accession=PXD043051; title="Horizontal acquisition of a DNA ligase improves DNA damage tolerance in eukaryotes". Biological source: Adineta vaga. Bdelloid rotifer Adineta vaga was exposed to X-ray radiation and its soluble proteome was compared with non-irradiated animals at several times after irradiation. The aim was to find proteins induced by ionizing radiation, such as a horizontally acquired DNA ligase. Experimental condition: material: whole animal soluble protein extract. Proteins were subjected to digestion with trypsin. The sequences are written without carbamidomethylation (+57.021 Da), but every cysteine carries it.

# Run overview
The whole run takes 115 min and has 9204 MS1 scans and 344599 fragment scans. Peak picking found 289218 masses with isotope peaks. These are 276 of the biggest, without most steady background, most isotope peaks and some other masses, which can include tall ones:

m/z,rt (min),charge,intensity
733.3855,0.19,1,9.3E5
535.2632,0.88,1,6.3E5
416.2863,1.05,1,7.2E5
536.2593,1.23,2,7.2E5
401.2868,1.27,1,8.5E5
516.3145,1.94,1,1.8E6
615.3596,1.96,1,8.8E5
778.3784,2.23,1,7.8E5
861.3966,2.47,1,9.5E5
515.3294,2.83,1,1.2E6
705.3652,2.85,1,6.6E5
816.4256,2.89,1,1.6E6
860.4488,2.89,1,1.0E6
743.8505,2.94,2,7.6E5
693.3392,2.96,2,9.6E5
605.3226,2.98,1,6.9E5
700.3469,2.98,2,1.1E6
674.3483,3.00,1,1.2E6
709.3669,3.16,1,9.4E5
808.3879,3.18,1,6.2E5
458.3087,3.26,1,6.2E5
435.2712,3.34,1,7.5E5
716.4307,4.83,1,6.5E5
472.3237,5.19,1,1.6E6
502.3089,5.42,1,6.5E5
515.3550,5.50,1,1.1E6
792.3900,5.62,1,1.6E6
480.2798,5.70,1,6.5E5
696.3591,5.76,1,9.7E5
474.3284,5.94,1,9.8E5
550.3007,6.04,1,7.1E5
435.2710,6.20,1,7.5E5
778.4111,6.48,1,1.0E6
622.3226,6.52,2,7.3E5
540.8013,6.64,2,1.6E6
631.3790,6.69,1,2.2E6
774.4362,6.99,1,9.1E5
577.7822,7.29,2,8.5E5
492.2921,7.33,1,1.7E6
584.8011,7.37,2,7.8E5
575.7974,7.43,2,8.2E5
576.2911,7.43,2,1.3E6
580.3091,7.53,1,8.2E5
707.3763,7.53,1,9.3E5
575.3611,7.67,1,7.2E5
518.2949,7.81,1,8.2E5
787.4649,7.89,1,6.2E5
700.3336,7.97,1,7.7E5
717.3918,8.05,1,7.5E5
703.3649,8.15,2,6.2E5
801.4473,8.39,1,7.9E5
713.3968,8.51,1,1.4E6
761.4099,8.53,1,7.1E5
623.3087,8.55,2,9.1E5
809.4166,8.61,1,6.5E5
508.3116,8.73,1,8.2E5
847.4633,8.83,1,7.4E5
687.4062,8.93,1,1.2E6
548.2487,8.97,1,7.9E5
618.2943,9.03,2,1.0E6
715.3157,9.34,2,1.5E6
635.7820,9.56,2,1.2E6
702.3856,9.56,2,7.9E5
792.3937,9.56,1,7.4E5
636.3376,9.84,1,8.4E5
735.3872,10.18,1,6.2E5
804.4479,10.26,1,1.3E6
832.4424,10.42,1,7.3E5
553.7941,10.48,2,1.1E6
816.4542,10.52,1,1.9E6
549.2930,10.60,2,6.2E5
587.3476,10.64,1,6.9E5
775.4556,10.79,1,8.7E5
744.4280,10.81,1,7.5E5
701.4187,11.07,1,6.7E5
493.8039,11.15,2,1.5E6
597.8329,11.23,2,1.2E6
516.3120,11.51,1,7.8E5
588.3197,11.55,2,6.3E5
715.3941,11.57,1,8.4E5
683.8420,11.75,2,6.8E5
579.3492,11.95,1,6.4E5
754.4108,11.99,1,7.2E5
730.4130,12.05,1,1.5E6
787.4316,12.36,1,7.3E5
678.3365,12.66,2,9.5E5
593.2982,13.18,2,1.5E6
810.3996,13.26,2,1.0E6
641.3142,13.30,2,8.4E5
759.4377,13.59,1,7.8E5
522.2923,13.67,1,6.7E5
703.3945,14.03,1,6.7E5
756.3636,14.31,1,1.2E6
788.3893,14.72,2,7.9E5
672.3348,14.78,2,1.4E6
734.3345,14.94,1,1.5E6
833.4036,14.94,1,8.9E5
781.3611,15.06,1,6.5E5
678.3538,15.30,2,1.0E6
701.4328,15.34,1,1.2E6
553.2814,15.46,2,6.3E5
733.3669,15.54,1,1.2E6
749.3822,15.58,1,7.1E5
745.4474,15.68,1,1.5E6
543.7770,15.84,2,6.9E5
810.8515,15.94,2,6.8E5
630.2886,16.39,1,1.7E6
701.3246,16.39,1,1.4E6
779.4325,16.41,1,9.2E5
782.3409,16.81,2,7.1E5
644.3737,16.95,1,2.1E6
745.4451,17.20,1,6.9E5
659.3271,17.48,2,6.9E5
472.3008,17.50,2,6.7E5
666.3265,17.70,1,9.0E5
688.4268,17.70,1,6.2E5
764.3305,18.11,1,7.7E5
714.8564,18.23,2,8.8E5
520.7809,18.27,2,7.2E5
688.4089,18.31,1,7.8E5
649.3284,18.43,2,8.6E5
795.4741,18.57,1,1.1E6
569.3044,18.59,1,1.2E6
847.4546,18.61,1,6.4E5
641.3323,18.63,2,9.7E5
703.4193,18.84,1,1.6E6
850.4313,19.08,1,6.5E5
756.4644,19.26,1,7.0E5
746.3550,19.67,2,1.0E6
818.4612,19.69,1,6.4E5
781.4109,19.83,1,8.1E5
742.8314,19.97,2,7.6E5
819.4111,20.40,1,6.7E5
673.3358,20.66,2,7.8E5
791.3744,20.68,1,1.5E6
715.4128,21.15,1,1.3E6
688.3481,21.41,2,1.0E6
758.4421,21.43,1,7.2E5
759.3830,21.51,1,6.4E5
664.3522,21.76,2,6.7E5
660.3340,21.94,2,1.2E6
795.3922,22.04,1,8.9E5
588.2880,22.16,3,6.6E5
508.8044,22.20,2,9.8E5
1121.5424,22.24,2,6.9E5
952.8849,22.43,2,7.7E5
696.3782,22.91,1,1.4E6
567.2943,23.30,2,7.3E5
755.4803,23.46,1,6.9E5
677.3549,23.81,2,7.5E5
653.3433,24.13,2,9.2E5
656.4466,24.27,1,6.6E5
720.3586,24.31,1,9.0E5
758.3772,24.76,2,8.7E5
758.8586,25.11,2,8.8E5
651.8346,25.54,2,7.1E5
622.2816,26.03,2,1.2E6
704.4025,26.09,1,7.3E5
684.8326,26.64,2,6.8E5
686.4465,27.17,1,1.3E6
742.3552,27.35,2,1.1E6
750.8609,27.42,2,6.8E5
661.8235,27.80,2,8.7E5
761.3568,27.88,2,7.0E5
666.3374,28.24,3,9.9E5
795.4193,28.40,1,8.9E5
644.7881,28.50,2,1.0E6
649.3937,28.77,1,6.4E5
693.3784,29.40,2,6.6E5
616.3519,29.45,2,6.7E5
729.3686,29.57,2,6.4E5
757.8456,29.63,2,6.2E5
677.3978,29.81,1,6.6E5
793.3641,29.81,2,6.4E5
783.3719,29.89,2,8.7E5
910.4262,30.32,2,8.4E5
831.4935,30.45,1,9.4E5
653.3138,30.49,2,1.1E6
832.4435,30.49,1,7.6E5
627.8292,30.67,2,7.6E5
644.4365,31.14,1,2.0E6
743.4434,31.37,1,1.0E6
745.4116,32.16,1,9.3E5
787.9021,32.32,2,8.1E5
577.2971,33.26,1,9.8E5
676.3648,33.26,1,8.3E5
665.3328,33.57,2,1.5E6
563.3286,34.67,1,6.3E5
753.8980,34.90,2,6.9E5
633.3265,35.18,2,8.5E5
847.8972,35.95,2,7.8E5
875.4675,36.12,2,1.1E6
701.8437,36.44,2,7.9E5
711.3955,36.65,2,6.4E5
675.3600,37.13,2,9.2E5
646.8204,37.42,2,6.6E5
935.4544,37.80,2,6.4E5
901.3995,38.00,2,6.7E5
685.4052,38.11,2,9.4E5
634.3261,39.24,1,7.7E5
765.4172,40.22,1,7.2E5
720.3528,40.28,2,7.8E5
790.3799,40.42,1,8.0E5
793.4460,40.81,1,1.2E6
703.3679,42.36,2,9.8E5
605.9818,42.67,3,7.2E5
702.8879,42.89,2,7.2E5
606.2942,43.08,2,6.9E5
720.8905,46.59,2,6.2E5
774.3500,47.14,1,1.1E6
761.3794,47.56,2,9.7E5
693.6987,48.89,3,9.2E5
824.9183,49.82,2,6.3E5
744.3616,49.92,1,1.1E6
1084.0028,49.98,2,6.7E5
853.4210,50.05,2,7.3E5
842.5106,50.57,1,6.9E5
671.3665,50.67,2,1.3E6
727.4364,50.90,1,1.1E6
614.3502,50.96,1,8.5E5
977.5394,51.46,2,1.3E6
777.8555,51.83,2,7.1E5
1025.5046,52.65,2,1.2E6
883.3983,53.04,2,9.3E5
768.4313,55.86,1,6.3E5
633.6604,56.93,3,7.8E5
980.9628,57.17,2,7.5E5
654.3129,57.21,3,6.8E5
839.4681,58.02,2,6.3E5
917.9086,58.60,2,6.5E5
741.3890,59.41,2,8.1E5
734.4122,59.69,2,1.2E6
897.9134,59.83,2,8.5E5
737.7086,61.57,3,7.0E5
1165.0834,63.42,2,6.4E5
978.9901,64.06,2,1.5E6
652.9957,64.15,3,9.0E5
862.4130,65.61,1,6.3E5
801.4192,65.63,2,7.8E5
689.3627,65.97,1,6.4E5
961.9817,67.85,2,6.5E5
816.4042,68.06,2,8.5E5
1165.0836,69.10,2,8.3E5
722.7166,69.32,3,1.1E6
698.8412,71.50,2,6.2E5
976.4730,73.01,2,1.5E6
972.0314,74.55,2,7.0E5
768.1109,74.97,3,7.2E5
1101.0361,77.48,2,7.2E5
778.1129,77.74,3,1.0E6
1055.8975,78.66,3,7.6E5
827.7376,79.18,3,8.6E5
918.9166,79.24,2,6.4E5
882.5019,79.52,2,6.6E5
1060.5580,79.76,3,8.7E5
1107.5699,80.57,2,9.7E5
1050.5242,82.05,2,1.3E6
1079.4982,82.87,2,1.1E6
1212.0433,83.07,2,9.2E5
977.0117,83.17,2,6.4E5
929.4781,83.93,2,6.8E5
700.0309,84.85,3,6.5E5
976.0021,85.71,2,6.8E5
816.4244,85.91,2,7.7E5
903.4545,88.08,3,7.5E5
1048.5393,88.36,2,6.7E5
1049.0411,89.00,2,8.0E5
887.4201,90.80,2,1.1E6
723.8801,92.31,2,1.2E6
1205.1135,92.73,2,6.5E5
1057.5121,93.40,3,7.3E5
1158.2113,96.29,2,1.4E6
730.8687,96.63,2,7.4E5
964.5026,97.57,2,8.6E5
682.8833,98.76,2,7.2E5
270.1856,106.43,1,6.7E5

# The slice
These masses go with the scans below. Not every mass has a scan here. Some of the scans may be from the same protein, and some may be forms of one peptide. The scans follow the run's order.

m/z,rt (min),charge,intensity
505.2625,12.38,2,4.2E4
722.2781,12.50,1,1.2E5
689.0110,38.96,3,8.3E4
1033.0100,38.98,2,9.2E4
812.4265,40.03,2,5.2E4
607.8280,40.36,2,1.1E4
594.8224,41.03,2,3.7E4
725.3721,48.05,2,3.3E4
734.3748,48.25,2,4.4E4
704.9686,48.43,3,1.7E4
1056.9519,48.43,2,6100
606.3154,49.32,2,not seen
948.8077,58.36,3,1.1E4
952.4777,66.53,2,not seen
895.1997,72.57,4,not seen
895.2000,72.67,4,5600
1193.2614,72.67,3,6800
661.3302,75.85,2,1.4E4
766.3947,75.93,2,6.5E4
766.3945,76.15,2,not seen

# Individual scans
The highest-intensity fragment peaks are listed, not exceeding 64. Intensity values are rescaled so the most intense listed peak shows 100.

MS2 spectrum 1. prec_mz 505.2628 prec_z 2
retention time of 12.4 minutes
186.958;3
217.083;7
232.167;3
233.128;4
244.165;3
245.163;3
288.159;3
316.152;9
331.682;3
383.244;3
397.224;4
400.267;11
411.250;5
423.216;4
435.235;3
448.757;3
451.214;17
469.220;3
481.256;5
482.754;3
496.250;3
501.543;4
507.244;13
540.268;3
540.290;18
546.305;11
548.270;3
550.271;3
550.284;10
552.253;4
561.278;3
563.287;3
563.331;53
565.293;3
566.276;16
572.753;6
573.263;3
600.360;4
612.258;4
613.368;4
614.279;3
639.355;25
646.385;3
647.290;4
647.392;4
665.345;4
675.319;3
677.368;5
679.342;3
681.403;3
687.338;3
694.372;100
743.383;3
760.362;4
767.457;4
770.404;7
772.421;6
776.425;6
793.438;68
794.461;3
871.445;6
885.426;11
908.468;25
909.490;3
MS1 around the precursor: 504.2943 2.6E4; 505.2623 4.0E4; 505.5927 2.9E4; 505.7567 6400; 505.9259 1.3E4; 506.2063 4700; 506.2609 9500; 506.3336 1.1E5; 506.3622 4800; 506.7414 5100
Peak identities:
m/z 244.165: y2 +PK
m/z 400.267: y3 +R
m/z 563.331: y4 +Y
m/z 694.372: y5 +M
m/z 793.438: y6 +V
m/z 397.224: y6 2+
m/z 908.468: y7 +D
m/z 217.083: b2 +TD
m/z 316.152: b3 +V
m/z 383.244: y3-NH3
m/z 546.305: y4-NH3
m/z 288.159: a3
m/z 451.214: int MYR
m/z 548.270: int MYRP
m/z 550.284: int VMYR
Sequence: TDVMYRPK
Certainty: 99%

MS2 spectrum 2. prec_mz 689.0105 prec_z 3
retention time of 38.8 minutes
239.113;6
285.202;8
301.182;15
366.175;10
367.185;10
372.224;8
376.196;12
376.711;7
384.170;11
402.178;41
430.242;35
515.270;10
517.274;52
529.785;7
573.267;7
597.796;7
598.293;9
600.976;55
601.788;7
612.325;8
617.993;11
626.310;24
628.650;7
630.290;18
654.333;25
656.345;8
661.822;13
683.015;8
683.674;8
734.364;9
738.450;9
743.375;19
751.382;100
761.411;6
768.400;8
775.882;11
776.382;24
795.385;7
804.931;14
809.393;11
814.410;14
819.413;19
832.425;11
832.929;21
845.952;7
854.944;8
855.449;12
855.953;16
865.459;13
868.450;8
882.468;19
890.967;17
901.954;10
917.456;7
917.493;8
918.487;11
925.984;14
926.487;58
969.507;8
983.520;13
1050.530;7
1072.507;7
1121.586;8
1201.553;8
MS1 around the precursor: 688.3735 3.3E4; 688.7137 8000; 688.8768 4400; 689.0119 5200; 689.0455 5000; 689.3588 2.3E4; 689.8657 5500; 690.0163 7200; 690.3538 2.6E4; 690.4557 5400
Peak identities:
m/z 430.242: y4
m/z 517.274: y5 +S
m/z 654.333: y6 +H
m/z 751.382: y7 +P
m/z 376.196: y7 2+
m/z 1050.530: y10 +GEL
m/z 597.796: y12 2+ +SG
m/z 626.310: y13 2+ +G
m/z 661.822: y14 2+ +A
m/z 775.882: y16 2+ +DI
m/z 832.425: y17 2+ +L
m/z 600.976: y18 3+ +H
m/z 402.178: b3 +YTH
m/z 630.290: b5 +LD
m/z 743.375: b6 +I
m/z 814.410: b7 +A
m/z 1072.507: b11
m/z 1201.553: b12 +E
m/z 734.364: y7-NH3
m/z 384.170: b3-H2O
m/z 809.393: b16-H2O 2+
m/z 239.113: int TH
m/z 366.175: int HLD
m/z 598.293: y12 2+ isotope
m/z 832.929: y17 2+ isotope
Sequence: YTHLDIAGSGGELPHSPTGR
Certainty: 99%

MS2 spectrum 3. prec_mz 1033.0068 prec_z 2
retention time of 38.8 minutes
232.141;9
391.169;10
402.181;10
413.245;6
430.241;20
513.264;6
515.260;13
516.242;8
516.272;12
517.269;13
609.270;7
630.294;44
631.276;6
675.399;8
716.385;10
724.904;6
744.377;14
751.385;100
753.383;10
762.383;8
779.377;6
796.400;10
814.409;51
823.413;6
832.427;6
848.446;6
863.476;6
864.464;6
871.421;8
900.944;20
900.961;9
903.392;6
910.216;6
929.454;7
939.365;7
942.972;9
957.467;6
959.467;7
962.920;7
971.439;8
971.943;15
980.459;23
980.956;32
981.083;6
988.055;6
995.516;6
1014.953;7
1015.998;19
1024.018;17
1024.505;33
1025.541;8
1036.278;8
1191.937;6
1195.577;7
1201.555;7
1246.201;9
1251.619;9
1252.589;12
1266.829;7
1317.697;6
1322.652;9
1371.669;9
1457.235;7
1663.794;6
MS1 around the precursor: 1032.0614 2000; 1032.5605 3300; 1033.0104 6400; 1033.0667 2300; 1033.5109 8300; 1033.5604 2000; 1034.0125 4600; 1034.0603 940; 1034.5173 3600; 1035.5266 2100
Same neutral mass as scan 2, at another charge and at about the same time. Recurring here: scan 2's b3, b5, b7, b12, y4, y5, y7 and y17 2+.
Peak identities:
m/z 232.141: y2 +GR
m/z 430.241: y4 +PT
m/z 517.269: y5 +S
m/z 751.385: y7 +PH
m/z 864.464: y8 +L
m/z 1251.619: y13
m/z 1322.652: y14 +A
m/z 832.427: y17 2+ +LDI
m/z 900.961: y18 2+ +H
m/z 402.181: b3 +YTH
m/z 515.260: b4 +L
m/z 630.294: b5 +D
m/z 814.409: b7 +IA
m/z 871.421: b8 +G
m/z 1201.555: b12
m/z 823.413: y17-H2O 2+
m/z 942.972: y19-NH3 2+
m/z 796.400: b7-H2O
m/z 1024.018: precursor-H2O 2+
m/z 1024.505: precursor-NH3 2+
Sequence: YTHLDIAGSGGELPHSPTGR
Certainty: 99%

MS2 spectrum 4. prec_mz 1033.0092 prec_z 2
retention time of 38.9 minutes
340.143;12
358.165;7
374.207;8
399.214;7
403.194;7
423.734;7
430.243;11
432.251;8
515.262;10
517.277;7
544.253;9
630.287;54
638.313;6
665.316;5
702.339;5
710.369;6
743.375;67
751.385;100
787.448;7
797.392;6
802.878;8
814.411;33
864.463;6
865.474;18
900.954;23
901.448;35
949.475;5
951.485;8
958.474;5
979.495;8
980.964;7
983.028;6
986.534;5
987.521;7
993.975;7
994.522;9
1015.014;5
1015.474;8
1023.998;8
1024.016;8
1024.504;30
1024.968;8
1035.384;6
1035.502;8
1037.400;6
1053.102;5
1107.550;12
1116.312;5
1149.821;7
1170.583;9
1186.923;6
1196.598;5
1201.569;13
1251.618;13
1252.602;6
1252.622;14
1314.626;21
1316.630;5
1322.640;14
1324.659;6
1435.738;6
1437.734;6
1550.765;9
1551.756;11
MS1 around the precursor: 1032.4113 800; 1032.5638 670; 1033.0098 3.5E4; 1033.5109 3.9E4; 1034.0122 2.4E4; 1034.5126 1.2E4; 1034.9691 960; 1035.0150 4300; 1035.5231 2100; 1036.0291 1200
The same precursor as scan 3 and at about the same time. Shared peaks include scan 3's b12, y4, y5, y7, y8, y13, y14 and y18 2+.
Peak identities:
m/z 430.243: y4
m/z 517.277: y5 +S
m/z 751.385: y7 +PH
m/z 864.463: y8 +L
m/z 1107.550: y11 +GGE
m/z 1251.618: y13 +GS
m/z 1322.640: y14 +A
m/z 1435.738: y15 +I
m/z 1550.765: y16 +D
m/z 900.954: y18 2+ +HL
m/z 951.485: y19 2+ +T
m/z 515.262: b4
m/z 630.287: b5 +D
m/z 743.375: b6 +I
m/z 814.411: b7 +A
m/z 958.474: b9 +GS
m/z 1015.474: b10 +G
m/z 1201.569: b12 +GE
m/z 1314.626: b13 +L
m/z 1023.998: precursor-H2O 2+
m/z 1024.504: precursor-NH3 2+
m/z 901.448: y18 2+ isotope
m/z 1252.622: y13 isotope
m/z 1551.756: y16 isotope
Sequence: YTHLDIAGSGGELPHSPTGR
Certainty: 99%

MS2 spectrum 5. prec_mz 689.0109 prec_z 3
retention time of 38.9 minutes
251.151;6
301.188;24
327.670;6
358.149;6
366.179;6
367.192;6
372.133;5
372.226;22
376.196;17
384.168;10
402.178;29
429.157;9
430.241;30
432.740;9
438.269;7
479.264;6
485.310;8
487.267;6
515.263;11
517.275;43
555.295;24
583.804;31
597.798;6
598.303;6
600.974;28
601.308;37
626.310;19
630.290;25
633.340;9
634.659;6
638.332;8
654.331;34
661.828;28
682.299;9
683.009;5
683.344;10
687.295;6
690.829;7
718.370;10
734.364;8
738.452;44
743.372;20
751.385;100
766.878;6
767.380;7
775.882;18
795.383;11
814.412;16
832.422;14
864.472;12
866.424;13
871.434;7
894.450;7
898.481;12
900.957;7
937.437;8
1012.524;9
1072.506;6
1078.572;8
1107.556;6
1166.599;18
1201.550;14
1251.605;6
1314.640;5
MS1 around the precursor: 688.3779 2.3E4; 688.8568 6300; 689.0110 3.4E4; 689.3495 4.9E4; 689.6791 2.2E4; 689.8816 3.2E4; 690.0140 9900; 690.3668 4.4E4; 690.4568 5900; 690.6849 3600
Same precursor as scan 2 and at about the same time. The peaks in common include that scan's y7, y7 2+, y12 2+, y13 2+, y14 2+, y16 2+, y17 2+ and y18 3+.
Peak identities:
m/z 430.241: y4
m/z 517.275: y5 +S
m/z 654.331: y6 +H
m/z 327.670: y6 2+
m/z 751.385: y7 +P
m/z 376.196: y7 2+
m/z 864.472: y8 +L
m/z 432.740: y8 2+
m/z 1107.556: y11 +GGE
m/z 597.798: y12 2+ +S
m/z 1251.605: y13 +G
m/z 626.310: y13 2+
m/z 661.828: y14 2+ +A
m/z 718.370: y15 2+ +I
m/z 775.882: y16 2+ +D
m/z 832.422: y17 2+ +L
m/z 900.957: y18 2+ +H
m/z 600.974: y18 3+
m/z 634.659: y19 3+ +T
m/z 402.178: b3 +YTH
m/z 515.263: b4 +L
m/z 630.290: b5 +D
m/z 743.372: b6 +I
m/z 814.412: b7 +A
m/z 871.434: b8 +G
m/z 1072.506: b11 +SGG
m/z 1201.550: b12 +E
m/z 1314.640: b13 +L
m/z 734.364: y7-NH3
m/z 367.192: y7-H2O 2+
m/z 766.878: y16-H2O 2+
m/z 384.168: b3-H2O
m/z 487.267: a4
m/z 683.009: precursor-H2O 3+
m/z 251.151: int HL
m/z 366.179: int HLD
m/z 479.264: int HLDI
m/z 598.303: y12 2+ isotope
m/z 601.308: y18 3+ isotope
m/z 683.344: precursor-H2O 3+ isotope
m/z 767.380: y16-H2O 2+ isotope
Sequence: YTHLDIAGSGGELPHSPTGR
Certainty: 99%

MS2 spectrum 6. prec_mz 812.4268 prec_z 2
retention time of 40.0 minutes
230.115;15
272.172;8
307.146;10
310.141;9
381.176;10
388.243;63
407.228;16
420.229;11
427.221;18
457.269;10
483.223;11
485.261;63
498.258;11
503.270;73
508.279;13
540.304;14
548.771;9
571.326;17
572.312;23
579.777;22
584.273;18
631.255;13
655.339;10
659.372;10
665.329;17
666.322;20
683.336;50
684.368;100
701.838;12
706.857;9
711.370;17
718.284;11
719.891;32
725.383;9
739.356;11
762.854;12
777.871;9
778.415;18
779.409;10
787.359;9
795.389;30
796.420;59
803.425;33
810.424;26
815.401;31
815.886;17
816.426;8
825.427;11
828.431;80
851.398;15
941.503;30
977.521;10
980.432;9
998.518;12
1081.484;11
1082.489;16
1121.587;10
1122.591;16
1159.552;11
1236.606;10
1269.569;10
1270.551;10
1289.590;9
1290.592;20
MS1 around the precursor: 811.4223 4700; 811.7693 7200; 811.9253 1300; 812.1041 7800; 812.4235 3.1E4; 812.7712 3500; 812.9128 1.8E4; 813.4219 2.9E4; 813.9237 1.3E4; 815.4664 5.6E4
Peak identities:
m/z 388.243: y3 +GRR
m/z 503.270: y4 +D
m/z 828.431: y7 +PLD
m/z 941.503: y8 +I
m/z 571.326: y10 2+ +TV
m/z 684.368: y12 2+ +PE
m/z 719.891: y13 2+ +A
m/z 483.223: b5
m/z 584.273: b6 +T
m/z 683.336: b7 +V
m/z 796.420: b8 +I
m/z 1121.587: b11 +PLD
m/z 1236.606: b12 +D
m/z 725.383: b14 2+ +GR
m/z 485.261: y4-H2O
m/z 810.424: y7-H2O
m/z 711.370: y13-NH3 2+
m/z 665.329: b7-H2O
m/z 666.322: b7-NH3
m/z 778.415: b8-H2O
m/z 779.409: b8-NH3
m/z 655.339: a7
m/z 803.425: precursor-H2O 2+
m/z 427.221: int PETV
m/z 540.304: int PETVI
Sequence: GQAPETVIPLDDGRR
Certainty: 99%

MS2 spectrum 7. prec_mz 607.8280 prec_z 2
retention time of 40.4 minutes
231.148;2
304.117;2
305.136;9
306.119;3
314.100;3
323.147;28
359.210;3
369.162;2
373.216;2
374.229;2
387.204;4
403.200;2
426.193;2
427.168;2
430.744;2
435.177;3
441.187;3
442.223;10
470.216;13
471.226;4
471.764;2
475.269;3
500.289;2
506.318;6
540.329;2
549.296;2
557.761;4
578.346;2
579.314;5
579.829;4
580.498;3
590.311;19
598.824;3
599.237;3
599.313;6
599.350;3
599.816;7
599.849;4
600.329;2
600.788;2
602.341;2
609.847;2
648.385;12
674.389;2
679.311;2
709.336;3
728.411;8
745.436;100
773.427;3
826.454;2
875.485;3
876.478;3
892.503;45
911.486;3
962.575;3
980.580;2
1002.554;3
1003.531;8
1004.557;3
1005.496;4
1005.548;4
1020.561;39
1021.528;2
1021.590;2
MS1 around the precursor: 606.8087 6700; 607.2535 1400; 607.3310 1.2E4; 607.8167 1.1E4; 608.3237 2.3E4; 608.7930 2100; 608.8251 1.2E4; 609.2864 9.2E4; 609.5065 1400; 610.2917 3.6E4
Peak identities:
m/z 648.385: y6
m/z 745.436: y7 +P
m/z 373.216: y7 2+
m/z 892.503: y8 +F
m/z 1020.561: y9 +Q
m/z 579.314: y10 2+ +H
m/z 323.147: b3 +GHQ
m/z 470.216: b4 +F
m/z 709.336: b7 +PAA
m/z 728.411: y7-NH3
m/z 875.485: y8-NH3
m/z 1003.531: y9-NH3
m/z 305.136: b3-H2O
m/z 306.119: b3-NH3
m/z 442.223: a4
m/z 598.824: precursor-H2O 2+
m/z 599.313: precursor-NH3 2+
m/z 387.204: int FPAA
m/z 500.289: int PAAFL
m/z 599.816: precursor-NH3 2+ isotope
Sequence: GHQFPAAFLAR
Certainty: 99%

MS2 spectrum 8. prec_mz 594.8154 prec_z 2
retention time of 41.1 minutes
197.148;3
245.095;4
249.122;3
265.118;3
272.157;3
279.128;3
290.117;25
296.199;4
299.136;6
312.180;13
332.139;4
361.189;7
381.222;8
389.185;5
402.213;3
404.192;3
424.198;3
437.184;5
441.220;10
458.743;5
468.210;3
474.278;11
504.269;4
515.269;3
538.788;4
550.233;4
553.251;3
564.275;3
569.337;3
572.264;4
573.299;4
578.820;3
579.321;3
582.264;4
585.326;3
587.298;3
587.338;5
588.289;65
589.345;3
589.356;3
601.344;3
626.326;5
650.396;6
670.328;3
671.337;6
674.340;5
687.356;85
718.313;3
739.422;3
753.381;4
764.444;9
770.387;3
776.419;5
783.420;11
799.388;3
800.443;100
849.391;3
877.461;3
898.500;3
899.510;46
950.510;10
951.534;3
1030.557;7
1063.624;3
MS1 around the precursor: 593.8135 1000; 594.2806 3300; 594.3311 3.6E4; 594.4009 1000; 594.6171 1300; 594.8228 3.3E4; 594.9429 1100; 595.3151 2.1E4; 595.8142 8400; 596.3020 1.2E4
Peak identities:
m/z 312.180: y2 +HR
m/z 441.220: y3 +E
m/z 588.289: y4 +F
m/z 687.356: y5 +V
m/z 800.443: y6 +L
m/z 899.510: y7 +V
m/z 1030.557: y8 +M
m/z 290.117: b3 +TGM
m/z 389.185: b4 +V
m/z 601.344: b6 +LV
m/z 877.461: b8 +FE
m/z 424.198: y3-NH3
m/z 670.328: y5-NH3
m/z 783.420: y6-NH3
m/z 361.189: a4
Sequence: TGMVLVFEHR
Certainty: 99%

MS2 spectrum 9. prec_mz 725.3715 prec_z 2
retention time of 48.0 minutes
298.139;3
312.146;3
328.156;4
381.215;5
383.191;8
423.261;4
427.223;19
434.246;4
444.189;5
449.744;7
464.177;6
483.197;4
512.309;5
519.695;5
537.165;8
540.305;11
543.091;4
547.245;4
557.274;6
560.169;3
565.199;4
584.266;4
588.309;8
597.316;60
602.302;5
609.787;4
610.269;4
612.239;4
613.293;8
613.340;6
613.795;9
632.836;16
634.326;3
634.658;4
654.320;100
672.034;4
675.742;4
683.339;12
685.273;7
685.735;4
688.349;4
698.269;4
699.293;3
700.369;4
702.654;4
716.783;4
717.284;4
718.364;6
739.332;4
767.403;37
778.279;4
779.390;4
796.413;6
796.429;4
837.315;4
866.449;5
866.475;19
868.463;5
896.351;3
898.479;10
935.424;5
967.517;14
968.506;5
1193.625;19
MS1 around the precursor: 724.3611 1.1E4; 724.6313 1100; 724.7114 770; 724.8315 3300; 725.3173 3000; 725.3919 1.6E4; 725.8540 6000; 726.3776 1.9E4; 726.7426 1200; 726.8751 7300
Peak identities:
m/z 444.189: y4
m/z 557.274: y5 +L
m/z 654.320: y6 +P
m/z 767.403: y7 +I
m/z 866.475: y8 +V
m/z 967.517: y9 +T
m/z 1193.625: y11 +PE
m/z 597.316: y11 2+
m/z 632.836: y12 2+ +A
m/z 584.266: b6
m/z 683.339: b7 +V
m/z 796.413: b8 +I
m/z 588.309: y11-H2O 2+
m/z 688.349: y13-NH3 2+
m/z 779.390: b8-NH3
m/z 298.139: int APE
m/z 427.223: int PETV
m/z 540.305: int PETVI
Sequence: GQAPETVIPLDD[Dehydrated]GR
Certainty: 45%
Alternatives: GQAPETVIPLD[Dehydrated]DGR (45%)

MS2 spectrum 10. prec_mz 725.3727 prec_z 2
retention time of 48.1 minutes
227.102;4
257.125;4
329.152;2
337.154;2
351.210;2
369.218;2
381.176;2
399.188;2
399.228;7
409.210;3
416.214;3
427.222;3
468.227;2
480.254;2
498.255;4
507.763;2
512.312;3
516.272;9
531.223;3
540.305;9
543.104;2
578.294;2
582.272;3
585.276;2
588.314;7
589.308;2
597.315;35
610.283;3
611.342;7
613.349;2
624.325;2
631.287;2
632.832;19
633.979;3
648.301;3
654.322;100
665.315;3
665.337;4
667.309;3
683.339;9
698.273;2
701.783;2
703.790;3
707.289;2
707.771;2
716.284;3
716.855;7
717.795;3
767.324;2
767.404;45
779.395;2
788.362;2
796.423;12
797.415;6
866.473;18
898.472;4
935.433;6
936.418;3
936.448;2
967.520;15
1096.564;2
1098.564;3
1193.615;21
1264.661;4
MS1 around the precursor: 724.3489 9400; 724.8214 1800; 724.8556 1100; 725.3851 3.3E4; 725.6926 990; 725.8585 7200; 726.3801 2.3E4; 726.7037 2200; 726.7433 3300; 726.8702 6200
Compared with scan 6, this peptide measures about 174.11 Da lighter. Shared peaks include that scan's b7 and b8. Moved by the same mass, divided by the ion's charge: scan 6's y4 to 329.152 (y3 here), y7 to 654.322 (y6 here), y8 to 767.404 (y7 here), y12 2+ to 597.315 (y11 2+ here), y13 2+ to 632.832 (y12 2+ here).
Peak identities:
m/z 329.152: y3 +D[Dehydrated]GR
m/z 654.322: y6 +PLD
m/z 767.404: y7 +I
m/z 866.473: y8 +V
m/z 967.520: y9 +T
m/z 1096.564: y10 +E
m/z 1193.615: y11 +P
m/z 597.315: y11 2+
m/z 1264.661: y12 +A
m/z 632.832: y12 2+
m/z 257.125: b3 +GQA
m/z 683.339: b7
m/z 796.423: b8 +I
m/z 588.314: y11-H2O 2+
m/z 624.325: y12-NH3 2+
m/z 337.154: b4-NH3
m/z 779.395: b8-NH3
m/z 716.855: precursor-NH3 2+
m/z 227.102: int PE
m/z 399.188: int APET
m/z 427.222: int PETV
m/z 540.305: int PETVI
Sequence: GQAPETVIPLDD[Dehydrated]GR
Certainty: 65%
Alternatives: GQAPETVIPLD[Dehydrated]DGR (20%)

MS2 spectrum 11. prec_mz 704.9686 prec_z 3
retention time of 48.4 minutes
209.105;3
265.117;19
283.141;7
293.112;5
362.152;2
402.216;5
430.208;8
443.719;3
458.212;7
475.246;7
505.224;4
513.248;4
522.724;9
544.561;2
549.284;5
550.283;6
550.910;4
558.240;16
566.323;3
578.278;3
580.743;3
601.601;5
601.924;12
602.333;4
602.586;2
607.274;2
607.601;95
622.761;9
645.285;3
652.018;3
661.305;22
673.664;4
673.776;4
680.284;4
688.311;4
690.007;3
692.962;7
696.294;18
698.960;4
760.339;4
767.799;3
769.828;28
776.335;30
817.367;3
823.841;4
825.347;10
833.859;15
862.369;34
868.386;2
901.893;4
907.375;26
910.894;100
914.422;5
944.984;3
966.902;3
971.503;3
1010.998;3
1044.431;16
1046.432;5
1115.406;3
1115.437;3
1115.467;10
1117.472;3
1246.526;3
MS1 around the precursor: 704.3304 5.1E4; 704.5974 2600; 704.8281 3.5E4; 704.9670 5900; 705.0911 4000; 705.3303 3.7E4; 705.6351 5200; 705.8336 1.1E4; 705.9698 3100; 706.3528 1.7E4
Peak identities:
m/z 475.246: y3 +YHR
m/z 661.305: y5 +GE
m/z 776.335: y6 +D
m/z 907.375: y7 +M
m/z 1044.431: y8 +H
m/z 522.724: y8 2+
m/z 1115.467: y9 +A
m/z 558.240: y9 2+
m/z 622.761: y10 2+ +E
m/z 696.294: y11 2+ +F
m/z 769.828: y12 2+ +F
m/z 833.859: y13 2+ +Q
m/z 862.369: y14 2+ +G
m/z 910.894: y15 2+ +P
m/z 607.601: y15 3+
m/z 293.112: b2 +YE
m/z 458.212: y3-NH3
m/z 825.347: y13-NH3 2+
m/z 901.893: y15-H2O 2+
m/z 966.902: y16-NH3 2+
m/z 265.117: a2
m/z 698.960: precursor-H2O 3+
m/z 209.105: int AH
m/z 283.141: int PGQ
m/z 430.208: int PGQF
Sequence: YEPGQFFEAHMDGEYHR
Certainty: 99%

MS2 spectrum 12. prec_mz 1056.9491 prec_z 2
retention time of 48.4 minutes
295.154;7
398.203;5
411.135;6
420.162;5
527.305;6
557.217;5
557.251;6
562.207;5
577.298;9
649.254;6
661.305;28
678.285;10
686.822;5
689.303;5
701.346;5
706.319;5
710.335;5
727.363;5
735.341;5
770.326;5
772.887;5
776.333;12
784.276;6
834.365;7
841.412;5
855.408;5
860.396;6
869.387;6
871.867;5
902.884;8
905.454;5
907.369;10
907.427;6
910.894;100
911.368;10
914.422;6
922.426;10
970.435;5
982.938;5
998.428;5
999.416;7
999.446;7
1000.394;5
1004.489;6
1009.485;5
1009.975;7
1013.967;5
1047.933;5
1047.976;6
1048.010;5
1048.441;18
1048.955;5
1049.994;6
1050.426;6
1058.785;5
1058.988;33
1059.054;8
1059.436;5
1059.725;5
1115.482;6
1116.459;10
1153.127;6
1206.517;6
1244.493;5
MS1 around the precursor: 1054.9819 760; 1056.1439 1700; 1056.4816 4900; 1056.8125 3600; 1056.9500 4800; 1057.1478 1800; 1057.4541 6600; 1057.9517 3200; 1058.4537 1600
Same neutral mass as scan 11, in a different charge state and at about the same time. The peaks in common include scan 11's y5, y6, y7, y9 and y15 2+.
Peak identities:
m/z 661.305: y5
m/z 776.333: y6 +D
m/z 907.369: y7 +M
m/z 1115.482: y9 +AH
m/z 1244.493: y10 +E
m/z 910.894: y15 2+
m/z 869.387: b7
m/z 998.428: b8 +E
m/z 1206.517: b10 +AH
m/z 295.154: y2-NH3
m/z 970.435: a8
m/z 1047.933: precursor-H2O 2+
m/z 1048.441: precursor-NH3 2+
m/z 706.319: int PGQFFE
Sequence: YEPGQFFEAHMDGEYHR
Certainty: 90%

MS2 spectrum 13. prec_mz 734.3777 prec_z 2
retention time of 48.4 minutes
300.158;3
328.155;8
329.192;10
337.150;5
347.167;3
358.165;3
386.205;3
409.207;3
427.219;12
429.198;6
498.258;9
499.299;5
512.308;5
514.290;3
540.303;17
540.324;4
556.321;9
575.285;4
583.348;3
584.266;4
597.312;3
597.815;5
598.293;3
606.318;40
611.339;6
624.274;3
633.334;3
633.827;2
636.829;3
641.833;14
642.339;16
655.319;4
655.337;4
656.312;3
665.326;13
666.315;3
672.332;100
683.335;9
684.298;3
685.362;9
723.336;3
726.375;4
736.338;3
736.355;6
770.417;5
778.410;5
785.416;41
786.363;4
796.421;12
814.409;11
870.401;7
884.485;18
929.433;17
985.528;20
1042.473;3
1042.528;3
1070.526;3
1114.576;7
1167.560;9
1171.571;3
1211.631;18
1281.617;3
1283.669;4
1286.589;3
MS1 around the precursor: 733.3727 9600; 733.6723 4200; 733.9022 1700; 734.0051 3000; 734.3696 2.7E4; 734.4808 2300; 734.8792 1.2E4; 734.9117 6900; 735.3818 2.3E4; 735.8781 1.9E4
Against scan 6, this peptide measures about 156.10 Da lighter. The peaks in common include that scan's b6, b7 and b8. Moved by the same mass, divided by the ion's charge: scan 6's y4 to 347.167 (y3 here), y7 to 672.332 (y6 here), y8 to 785.416 (y7 here), y12 2+ to 606.318 (y11 2+ here), y13 2+ to 641.833 (y12 2+ here).
Peak identities:
m/z 347.167: y3 +DGR
m/z 575.285: y5 +LD
m/z 672.332: y6 +P
m/z 785.416: y7 +I
m/z 884.485: y8 +V
m/z 985.528: y9 +T
m/z 1114.576: y10 +E
m/z 1211.631: y11 +P
m/z 606.318: y11 2+
m/z 641.833: y12 2+ +A
m/z 584.266: b6
m/z 683.335: b7 +V
m/z 796.421: b8 +I
m/z 597.312: y11-H2O 2+
m/z 337.150: b4-NH3
m/z 665.326: b7-H2O
m/z 666.315: b7-NH3
m/z 778.410: b8-H2O
m/z 655.337: a7
m/z 427.219: int PETV
m/z 540.303: int PETVI
m/z 642.339: y12 2+ isotope
Sequence: GQAPETVIPLDDGR
Certainty: 99%

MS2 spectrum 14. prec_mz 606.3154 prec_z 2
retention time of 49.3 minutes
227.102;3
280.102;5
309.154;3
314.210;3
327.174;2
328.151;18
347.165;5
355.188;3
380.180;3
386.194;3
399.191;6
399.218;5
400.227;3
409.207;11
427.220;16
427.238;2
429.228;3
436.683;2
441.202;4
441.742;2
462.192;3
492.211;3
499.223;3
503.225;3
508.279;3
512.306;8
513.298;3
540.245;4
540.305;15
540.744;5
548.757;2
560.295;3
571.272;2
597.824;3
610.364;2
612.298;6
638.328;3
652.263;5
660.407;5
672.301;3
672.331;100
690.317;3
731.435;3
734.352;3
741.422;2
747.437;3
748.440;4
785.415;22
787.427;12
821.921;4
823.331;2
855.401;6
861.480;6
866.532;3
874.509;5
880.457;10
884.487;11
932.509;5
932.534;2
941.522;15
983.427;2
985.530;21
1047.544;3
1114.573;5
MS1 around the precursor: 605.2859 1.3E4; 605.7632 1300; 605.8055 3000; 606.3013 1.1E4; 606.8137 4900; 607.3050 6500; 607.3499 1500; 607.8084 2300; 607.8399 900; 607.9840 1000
Compared with scan 13, the neutral mass is about 256.12 Da lighter. The peaks in common include scan 13's y3, y6, y7, y8, y9 and y10. Shifted by that mass: scan 13's b7 to 427.220 (b4 here), b8 to 540.305 (b5 here).
Peak identities:
m/z 347.165: y3 +DGR
m/z 462.192: y4 +D
m/z 672.331: y6 +PL
m/z 785.415: y7 +I
m/z 884.487: y8 +V
m/z 985.530: y9 +T
m/z 1114.573: y10 +E
m/z 227.102: b2 +PE
m/z 328.151: b3 +T
m/z 427.220: b4 +V
m/z 540.305: b5 +I
m/z 409.207: b4-H2O
m/z 512.306: a5
m/z 314.210: int TVI
m/z 441.202: int PLDD
Sequence: PETVIPLDDGR
Certainty: 99%

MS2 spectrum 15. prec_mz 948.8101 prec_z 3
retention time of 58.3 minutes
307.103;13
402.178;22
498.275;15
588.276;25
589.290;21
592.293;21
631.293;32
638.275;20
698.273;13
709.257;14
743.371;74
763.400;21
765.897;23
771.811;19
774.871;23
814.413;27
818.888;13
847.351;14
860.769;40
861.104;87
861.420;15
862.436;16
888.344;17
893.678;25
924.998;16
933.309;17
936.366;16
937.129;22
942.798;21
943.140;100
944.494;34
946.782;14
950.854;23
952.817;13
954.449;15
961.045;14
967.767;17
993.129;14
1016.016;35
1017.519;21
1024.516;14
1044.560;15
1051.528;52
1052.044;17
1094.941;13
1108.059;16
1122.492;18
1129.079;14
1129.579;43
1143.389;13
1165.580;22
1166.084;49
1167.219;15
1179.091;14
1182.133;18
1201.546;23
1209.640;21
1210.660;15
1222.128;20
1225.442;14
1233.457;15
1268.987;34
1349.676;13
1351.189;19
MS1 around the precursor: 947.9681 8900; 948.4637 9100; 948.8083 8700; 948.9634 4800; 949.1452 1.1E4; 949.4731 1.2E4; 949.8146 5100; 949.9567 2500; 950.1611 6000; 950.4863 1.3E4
Compared with scan 5, this peptide measures about 779.40 Da heavier. The peaks in common include that scan's b3, b6, b7 and b12. Shifted by that mass, divided by the ion's charge: that scan's y4 to 1209.640 (y11 here), y7 2+ to 765.897 (y14 2+ here), y13 2+ to 1016.016 (y20 2+ here), y14 2+ to 1051.528 (y21 2+ here), y15 2+ to 1108.059 (y22 2+ here).
Peak identities:
m/z 307.103: y2 +CQ
m/z 588.276: y5 +PAL
m/z 1209.640: y11
m/z 765.897: y14 2+ +PHS
m/z 1016.016: y20 2+
m/z 1051.528: y21 2+ +A
m/z 1108.059: y22 2+ +I
m/z 1165.580: y23 2+ +D
m/z 1222.128: y24 2+ +L
m/z 860.769: y25 3+ +H
m/z 402.178: b3 +YTH
m/z 743.371: b6 +LDI
m/z 814.413: b7 +A
m/z 1201.546: b12
m/z 774.871: b15 2+ +LPH
m/z 1129.079: b22 2+
m/z 1349.676: b26 2+
m/z 942.798: precursor-H2O 3+
m/z 943.140: precursor-NH3 3+
m/z 861.104: y25 3+ isotope
m/z 1166.084: y23 2+ isotope
Sequence: YTHLDIAGSGGELPHSPTGRPIPALCQ
Certainty: 90%

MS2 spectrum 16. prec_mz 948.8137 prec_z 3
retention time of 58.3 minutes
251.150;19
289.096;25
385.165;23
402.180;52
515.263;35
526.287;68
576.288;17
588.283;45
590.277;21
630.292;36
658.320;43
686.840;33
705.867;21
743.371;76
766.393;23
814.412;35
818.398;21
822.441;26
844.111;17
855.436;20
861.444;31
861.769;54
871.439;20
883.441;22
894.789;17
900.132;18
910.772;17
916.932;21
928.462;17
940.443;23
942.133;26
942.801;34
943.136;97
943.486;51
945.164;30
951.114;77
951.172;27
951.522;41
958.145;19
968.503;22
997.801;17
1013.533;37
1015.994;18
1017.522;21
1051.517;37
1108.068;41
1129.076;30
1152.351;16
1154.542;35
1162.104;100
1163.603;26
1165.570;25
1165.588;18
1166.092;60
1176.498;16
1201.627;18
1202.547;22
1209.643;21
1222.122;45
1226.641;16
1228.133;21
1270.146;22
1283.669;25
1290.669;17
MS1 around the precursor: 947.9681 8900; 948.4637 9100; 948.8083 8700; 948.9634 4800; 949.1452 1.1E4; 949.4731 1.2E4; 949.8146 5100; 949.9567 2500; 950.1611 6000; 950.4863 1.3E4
The same precursor as scan 15 and at about the same time. Recurring here: that scan's b22 2+, y5, y11, y20 2+, y21 2+, y22 2+, y23 2+ and y24 2+.
Peak identities:
m/z 588.283: y5
m/z 1209.643: y11
m/z 822.441: y15 2+
m/z 1015.994: y20 2+
m/z 1051.517: y21 2+ +A
m/z 1108.068: y22 2+ +I
m/z 1165.588: y23 2+ +D
m/z 1222.122: y24 2+ +L
m/z 1290.669: y25 2+ +H
m/z 402.180: b3 +YTH
m/z 515.263: b4 +L
m/z 630.292: b5 +D
m/z 743.371: b6 +I
m/z 814.412: b7 +A
m/z 871.439: b8 +G
m/z 818.398: b16 2+
m/z 1129.076: b22 2+
m/z 289.096: y2-H2O
m/z 940.443: b9-H2O
m/z 942.801: precursor-H2O 3+
m/z 943.136: precursor-NH3 3+
Sequence: YTHLDIAGSGGELPHSPTGRPIPALCQ
Certainty: 90%

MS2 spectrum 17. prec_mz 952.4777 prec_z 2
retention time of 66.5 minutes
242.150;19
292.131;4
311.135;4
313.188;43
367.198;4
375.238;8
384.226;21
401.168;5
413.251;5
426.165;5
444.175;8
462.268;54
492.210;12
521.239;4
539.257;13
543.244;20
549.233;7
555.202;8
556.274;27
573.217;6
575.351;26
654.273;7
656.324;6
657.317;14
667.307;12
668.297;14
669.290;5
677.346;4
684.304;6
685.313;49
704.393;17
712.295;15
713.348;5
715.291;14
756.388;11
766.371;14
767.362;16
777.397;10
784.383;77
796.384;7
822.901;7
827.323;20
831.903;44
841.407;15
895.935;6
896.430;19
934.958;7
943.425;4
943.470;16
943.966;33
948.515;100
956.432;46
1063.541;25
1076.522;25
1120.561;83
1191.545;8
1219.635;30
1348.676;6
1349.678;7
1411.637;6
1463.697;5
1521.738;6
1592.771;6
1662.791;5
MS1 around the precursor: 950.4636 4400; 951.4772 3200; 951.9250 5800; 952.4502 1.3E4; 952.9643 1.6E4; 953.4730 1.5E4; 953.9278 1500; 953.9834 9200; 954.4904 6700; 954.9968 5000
Peak identities:
m/z 375.238: y3 +TVR
m/z 462.268: y4 +S
m/z 575.351: y5 +I
m/z 704.393: y6 +E
m/z 948.515: y8 +PF
m/z 1063.541: y9 +D
m/z 1120.561: y10 +G
m/z 1219.635: y11 +V
m/z 1348.676: y12 +E
m/z 1463.697: y13 +D
m/z 796.384: y15 2+ +AG
m/z 1662.791: y16 +A
m/z 831.903: y16 2+
m/z 895.935: y17 2+ +Q
m/z 242.150: b2 +LQ
m/z 313.188: b3 +A
m/z 384.226: b4 +A
m/z 556.274: b6 +GD
m/z 685.313: b7 +E
m/z 784.383: b8 +V
m/z 841.407: b9 +G
m/z 956.432: b10 +D
m/z 822.901: y16-H2O 2+
m/z 367.198: b4-NH3
m/z 667.307: b7-H2O
m/z 766.371: b8-H2O
m/z 767.362: b8-NH3
m/z 657.317: a7
m/z 756.388: a8
m/z 943.470: precursor-H2O 2+
m/z 943.966: precursor-NH3 2+
m/z 401.168: int GDEV
m/z 1349.678: y12 isotope
Sequence: LQAAGDEVGDPFEISTVR
Certainty: 99%

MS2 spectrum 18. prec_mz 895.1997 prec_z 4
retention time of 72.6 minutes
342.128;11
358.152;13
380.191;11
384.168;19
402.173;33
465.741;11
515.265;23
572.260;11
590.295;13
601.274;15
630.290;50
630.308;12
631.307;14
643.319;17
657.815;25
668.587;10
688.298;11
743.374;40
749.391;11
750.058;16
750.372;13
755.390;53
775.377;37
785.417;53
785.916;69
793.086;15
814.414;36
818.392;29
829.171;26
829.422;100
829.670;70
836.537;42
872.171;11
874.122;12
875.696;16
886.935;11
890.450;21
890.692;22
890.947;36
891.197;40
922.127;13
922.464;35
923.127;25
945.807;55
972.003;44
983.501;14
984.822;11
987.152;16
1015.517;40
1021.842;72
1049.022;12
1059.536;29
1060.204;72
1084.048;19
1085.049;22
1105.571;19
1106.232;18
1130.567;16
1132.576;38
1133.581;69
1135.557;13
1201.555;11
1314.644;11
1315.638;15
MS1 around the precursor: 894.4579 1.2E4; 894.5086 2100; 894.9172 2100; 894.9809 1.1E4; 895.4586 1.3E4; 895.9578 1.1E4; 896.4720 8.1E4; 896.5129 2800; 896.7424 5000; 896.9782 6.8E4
Against scan 16, the neutral mass is about 733.35 Da heavier. The peaks in common include that scan's b3, b4, b5, b6, b7 and b16 2+.
Peak identities:
m/z 972.003: y17 2+
m/z 1015.517: y18 2+ +S
m/z 1084.048: y19 2+ +H
m/z 1132.576: y20 2+ +P
m/z 755.390: y20 3+
m/z 793.086: y21 3+ +L
m/z 874.122: y24 3+ +GGE
m/z 922.127: y26 3+ +GS
m/z 945.807: y27 3+ +A
m/z 983.501: y28 3+ +I
m/z 1021.842: y29 3+ +D
m/z 1059.536: y30 3+ +L
m/z 829.171: y31 4+ +H
m/z 402.173: b3 +YTH
m/z 515.265: b4 +L
m/z 630.290: b5 +D
m/z 743.374: b6 +I
m/z 814.414: b7 +A
m/z 1201.555: b12
m/z 601.274: b12 2+
m/z 1314.644: b13 +L
m/z 657.815: b13 2+
m/z 818.392: b16 2+ +PHS
m/z 785.417: b23 3+
m/z 1135.557: y9-H2O
m/z 384.168: b3-H2O
m/z 890.692: precursor-H2O 4+
m/z 890.947: precursor-NH3 4+
m/z 891.197: precursor-NH3 4+ isotope
m/z 922.464: y26 3+ isotope
m/z 1315.638: b13 isotope
Sequence: YTHLDIAGSGGELPHSPTGRPIPALCQMFIADR
Certainty: 90%

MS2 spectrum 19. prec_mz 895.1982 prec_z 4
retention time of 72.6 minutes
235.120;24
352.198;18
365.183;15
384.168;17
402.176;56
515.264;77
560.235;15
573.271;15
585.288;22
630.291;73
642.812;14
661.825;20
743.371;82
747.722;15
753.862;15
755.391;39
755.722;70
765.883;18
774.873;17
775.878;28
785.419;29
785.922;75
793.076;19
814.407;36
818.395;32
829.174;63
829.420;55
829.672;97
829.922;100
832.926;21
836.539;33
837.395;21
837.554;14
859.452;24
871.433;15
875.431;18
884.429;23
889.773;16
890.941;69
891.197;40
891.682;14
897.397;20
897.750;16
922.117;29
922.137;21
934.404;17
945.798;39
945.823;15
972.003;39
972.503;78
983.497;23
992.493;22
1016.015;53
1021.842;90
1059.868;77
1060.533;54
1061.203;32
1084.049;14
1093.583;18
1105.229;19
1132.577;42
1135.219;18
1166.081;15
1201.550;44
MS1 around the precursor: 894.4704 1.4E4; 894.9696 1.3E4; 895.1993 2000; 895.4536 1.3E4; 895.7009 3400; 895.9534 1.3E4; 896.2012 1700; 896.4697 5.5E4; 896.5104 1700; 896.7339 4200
The same precursor as scan 18 and at about the same time. Recurring here: scan 18's y20 2+, y20 3+, y21 3+, y26 3+, y27 3+, y28 3+, y29 3+ and y31 4+.
Peak identities:
m/z 972.003: y17 2+
m/z 1084.049: y19 2+ +HS
m/z 1132.577: y20 2+ +P
m/z 755.391: y20 3+
m/z 793.076: y21 3+ +L
m/z 922.117: y26 3+
m/z 945.798: y27 3+ +A
m/z 983.497: y28 3+ +I
m/z 1021.842: y29 3+ +D
m/z 1105.229: y31 3+ +HL
m/z 829.174: y31 4+
m/z 402.176: b3 +YTH
m/z 515.264: b4 +L
m/z 630.291: b5 +D
m/z 743.371: b6 +I
m/z 814.407: b7 +A
m/z 871.433: b8 +G
m/z 1201.550: b12
m/z 774.873: b15 2+ +LPH
m/z 818.395: b16 2+ +S
m/z 1135.219: b32 3+
m/z 384.168: b3-H2O
m/z 765.883: b15-H2O 2+
m/z 890.941: precursor-NH3 4+
m/z 235.120: int PH
m/z 352.198: int THL
m/z 755.722: y20 3+ isotope
m/z 829.420: y31 4+ isotope
m/z 829.672: y31 4+ 2nd isotope
m/z 829.922: y31 4+ 3rd isotope
m/z 891.197: precursor-NH3 4+ isotope
m/z 972.503: y17 2+ isotope
Sequence: YTHLDIAGSGGELPHSPTGRPIPALCQMFIADR
Certainty: 90%

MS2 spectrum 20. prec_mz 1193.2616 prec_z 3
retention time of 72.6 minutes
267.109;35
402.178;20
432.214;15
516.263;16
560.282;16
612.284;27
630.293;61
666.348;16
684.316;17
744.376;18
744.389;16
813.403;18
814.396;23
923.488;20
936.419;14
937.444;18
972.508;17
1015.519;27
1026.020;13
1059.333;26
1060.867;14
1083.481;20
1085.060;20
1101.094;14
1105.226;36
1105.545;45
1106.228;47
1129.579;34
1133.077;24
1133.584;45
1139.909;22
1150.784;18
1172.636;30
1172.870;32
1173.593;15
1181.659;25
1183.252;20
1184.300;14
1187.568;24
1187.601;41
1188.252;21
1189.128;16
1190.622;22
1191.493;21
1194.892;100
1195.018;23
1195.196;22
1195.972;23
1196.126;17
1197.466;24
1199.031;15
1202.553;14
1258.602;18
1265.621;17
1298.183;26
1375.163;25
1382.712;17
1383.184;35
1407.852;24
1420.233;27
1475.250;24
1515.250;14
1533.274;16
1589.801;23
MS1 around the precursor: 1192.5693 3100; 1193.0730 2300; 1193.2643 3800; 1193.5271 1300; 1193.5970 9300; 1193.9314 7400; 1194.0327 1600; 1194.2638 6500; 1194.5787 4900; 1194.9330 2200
Same neutral mass as scan 19, at another charge and at about the same time. Shared peaks include scan 19's b3, b5, b7 and y31 3+.
Peak identities:
m/z 923.488: y16 2+
m/z 1015.519: y18 2+ +SP
m/z 1189.128: y21 2+ +LPH
m/z 1382.712: y26 2+
m/z 1105.226: y31 3+
m/z 402.178: b3 +YTH
m/z 630.293: b5 +LD
m/z 814.396: b7 +IA
m/z 432.214: y7-NH3 2+
m/z 612.284: b5-H2O
m/z 1187.601: precursor-NH3 3+
Sequence: YTHLDIAGSGGELPHSPTGRPIPALCQMFIADR
Certainty: 60%

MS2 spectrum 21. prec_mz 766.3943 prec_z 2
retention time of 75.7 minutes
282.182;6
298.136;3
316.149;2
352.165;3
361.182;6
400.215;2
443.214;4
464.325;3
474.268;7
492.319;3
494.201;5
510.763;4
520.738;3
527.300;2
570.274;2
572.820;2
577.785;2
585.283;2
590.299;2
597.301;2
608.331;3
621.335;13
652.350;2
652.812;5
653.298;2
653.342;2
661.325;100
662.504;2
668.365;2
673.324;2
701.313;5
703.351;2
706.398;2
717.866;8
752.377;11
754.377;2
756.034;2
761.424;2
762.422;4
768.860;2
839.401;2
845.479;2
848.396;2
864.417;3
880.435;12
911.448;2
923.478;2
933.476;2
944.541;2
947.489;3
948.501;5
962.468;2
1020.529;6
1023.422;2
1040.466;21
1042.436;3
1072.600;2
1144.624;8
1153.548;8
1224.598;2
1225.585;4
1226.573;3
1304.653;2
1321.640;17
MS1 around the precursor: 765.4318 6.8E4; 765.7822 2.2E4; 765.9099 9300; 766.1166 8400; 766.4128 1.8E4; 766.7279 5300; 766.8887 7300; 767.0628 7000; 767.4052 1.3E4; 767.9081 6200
Peak identities:
m/z 361.182: y3 +ADR
m/z 474.268: y4 +I
m/z 621.335: y5 +F
m/z 752.377: y6 +M
m/z 880.435: y7 +Q
m/z 1040.466: y8 +C
m/z 520.738: y8 2+
m/z 1153.548: y9 +L
m/z 1224.598: y10 +A
m/z 1321.640: y11 +P
m/z 661.325: y11 2+
m/z 717.866: y12 2+ +I
m/z 492.319: b5
m/z 652.350: b6 +C
m/z 911.448: b8 +QM
m/z 652.812: y11-NH3 2+
m/z 464.325: a5
m/z 282.182: int IPA
m/z 570.274: int PALCQ
m/z 701.313: int PALCQM
Sequence: PIPALCQMFIADR
Certainty: 99%

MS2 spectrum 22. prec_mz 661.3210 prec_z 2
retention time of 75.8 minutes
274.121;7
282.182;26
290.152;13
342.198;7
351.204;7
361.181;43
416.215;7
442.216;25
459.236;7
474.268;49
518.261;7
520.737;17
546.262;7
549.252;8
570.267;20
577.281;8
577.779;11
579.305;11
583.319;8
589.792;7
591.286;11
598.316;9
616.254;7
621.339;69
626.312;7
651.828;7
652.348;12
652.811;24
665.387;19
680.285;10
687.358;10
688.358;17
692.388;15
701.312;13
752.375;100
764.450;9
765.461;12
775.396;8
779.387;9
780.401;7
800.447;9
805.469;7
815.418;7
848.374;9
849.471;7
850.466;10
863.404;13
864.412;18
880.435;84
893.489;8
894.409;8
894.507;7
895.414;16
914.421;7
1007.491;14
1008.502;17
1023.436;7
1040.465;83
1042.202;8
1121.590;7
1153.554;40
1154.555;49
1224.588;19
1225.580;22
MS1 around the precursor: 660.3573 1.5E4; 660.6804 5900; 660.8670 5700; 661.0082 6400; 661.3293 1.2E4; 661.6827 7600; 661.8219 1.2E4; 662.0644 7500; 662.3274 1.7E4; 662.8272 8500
Relative to scan 21, the neutral mass is about 210.15 Da lighter. Shared peaks include scan 21's y4, y5, y6, y7, y8, y8 2+, y9 and y10. Moved by the same mass: scan 21's b8 to 701.312 (b6 here).
Peak identities:
m/z 361.181: y3 +ADR
m/z 474.268: y4 +I
m/z 621.339: y5 +F
m/z 752.375: y6 +M
m/z 880.435: y7 +Q
m/z 1040.465: y8 +C
m/z 520.737: y8 2+
m/z 1153.554: y9 +L
m/z 577.281: y9 2+
m/z 1224.588: y10 +A
m/z 282.182: b3 +PAL
m/z 442.216: b4 +C
m/z 570.267: b5 +Q
m/z 701.312: b6 +M
m/z 848.374: b7 +F
m/z 863.404: y7-NH3
m/z 1023.436: y8-NH3
m/z 652.811: precursor-NH3 2+
m/z 274.121: int LC
m/z 1154.555: y9 isotope
Sequence: PALCQMFIADR
Certainty: 99%

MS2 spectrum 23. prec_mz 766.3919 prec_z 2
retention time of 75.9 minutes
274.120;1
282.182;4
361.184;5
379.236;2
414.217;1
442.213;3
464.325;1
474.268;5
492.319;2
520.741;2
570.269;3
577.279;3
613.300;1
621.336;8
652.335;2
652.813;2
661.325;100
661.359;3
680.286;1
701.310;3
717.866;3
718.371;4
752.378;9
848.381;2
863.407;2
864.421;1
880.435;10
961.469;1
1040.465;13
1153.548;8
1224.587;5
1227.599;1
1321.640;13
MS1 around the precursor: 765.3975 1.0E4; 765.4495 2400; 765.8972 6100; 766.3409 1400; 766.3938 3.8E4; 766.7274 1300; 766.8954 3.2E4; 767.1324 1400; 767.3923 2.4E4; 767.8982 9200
The same precursor as scan 21 and at about the same time. Recurring here: that scan's y7, y8, y8 2+, y9, y10, y11, y11 2+ and y12 2+.
Peak identities:
m/z 361.184: y3 +ADR
m/z 474.268: y4 +I
m/z 621.336: y5 +F
m/z 752.378: y6 +M
m/z 880.435: y7 +Q
m/z 1040.465: y8 +C
m/z 520.741: y8 2+
m/z 1153.548: y9 +L
m/z 577.279: y9 2+
m/z 1224.587: y10 +A
m/z 1321.640: y11 +P
m/z 661.325: y11 2+
m/z 717.866: y12 2+ +I
m/z 379.236: b4
m/z 492.319: b5 +L
m/z 863.407: y7-NH3
m/z 652.813: y11-NH3 2+
m/z 464.325: a5
m/z 274.120: int LC
m/z 282.182: int IPA
m/z 442.213: int PALC
m/z 570.269: int PALCQ
m/z 701.310: int PALCQM
m/z 718.371: y12 2+ isotope
Sequence: PIPALCQMFIADR
Certainty: 99%

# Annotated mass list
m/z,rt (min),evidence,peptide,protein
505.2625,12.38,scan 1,TDVMYRPK,Prolyl 4-hydroxylase alpha subunit domain-containing protein (A0A815PWB6)
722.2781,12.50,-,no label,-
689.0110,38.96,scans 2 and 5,YTHLDIAGSGGELPHSPTGR,Cytosol aminopeptidase domain-containing protein (A0A818VDD3)
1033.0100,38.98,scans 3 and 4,YTHLDIAGSGGELPHSPTGR,Cytosol aminopeptidase domain-containing protein (A0A818VDD3)
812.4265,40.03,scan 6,GQAPETVIPLDDGRR,Uncharacterized protein (A0A814QW11)
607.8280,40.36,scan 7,GHQFPAAFLAR,Cytosol aminopeptidase domain-containing protein (A0A818VDD3)
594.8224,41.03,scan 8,TGMVLVFEHR,Prolyl 4-hydroxylase alpha subunit domain-containing protein (A0A815PWB6)
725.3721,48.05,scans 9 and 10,GQAPETVIPLDD[Dehydrated]GR (site uncertain),Uncharacterized protein (A0A814QW11)
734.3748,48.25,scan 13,GQAPETVIPLDDGR,Uncharacterized protein (A0A814QW11)
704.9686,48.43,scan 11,YEPGQFFEAHMDGEYHR,Prolyl 4-hydroxylase alpha subunit domain-containing protein (A0A815PWB6)
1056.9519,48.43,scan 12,YEPGQFFEAHMDGEYHR,Prolyl 4-hydroxylase alpha subunit domain-containing protein (A0A815PWB6)
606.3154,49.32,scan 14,PETVIPLDDGR,Uncharacterized protein (A0A814QW11)
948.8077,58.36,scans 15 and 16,YTHLDIAGSGGELPHSPTGRPIPALCQ,Cytosol aminopeptidase domain-containing protein (A0A818VDD3)
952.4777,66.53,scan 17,LQAAGDEVGDPFEISTVR,Cytosol aminopeptidase domain-containing protein (A0A818VDD3)
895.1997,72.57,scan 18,YTHLDIAGSGGELPHSPTGRPIPALCQMFIADR,Cytosol aminopeptidase domain-containing protein (A0A818VDD3)
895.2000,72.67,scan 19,YTHLDIAGSGGELPHSPTGRPIPALCQMFIADR,Cytosol aminopeptidase domain-containing protein (A0A818VDD3)
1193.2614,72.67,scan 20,YTHLDIAGSGGELPHSPTGRPIPALCQMFIADR (uncertain),"Cytosol aminopeptidase domain-containing protein (A0A818VDD3), if the peptide is right"
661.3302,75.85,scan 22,PALCQMFIADR,Cytosol aminopeptidase domain-containing protein (A0A818VDD3)
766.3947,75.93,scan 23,PIPALCQMFIADR,Cytosol aminopeptidase domain-containing protein (A0A818VDD3)
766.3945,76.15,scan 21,PIPALCQMFIADR,Cytosol aminopeptidase domain-containing protein (A0A818VDD3)

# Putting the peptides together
- Scans 1, 8, 11 and 12: 3 peptides of Prolyl 4-hydroxylase alpha subunit domain-containing protein (EDS130_LOCUS39728, A0A815PWB6, Adineta ricciae). These scans cover residues 134-150, 193-202 and 319-326 of its 328 residues.
- Scans 2, 3, 4, 5, 7, 15, 16, 17, 18, 19, 21, 22 and 23: 7 peptides of Cytosol aminopeptidase domain-containing protein (JYZ213_LOCUS11774, A0A818VDD3, Adineta steineri). These scans cover residues 420-437, 467-477 and 494-526 of its 528 residues. Scan 20 may belong here too.
- Scans 6, 9, 10, 13 and 14: 3 peptides of Uncharacterized protein (EDS130_LOCUS21297, A0A814QW11, Adineta ricciae). These scans cover residues 125-139 of its 556 residues.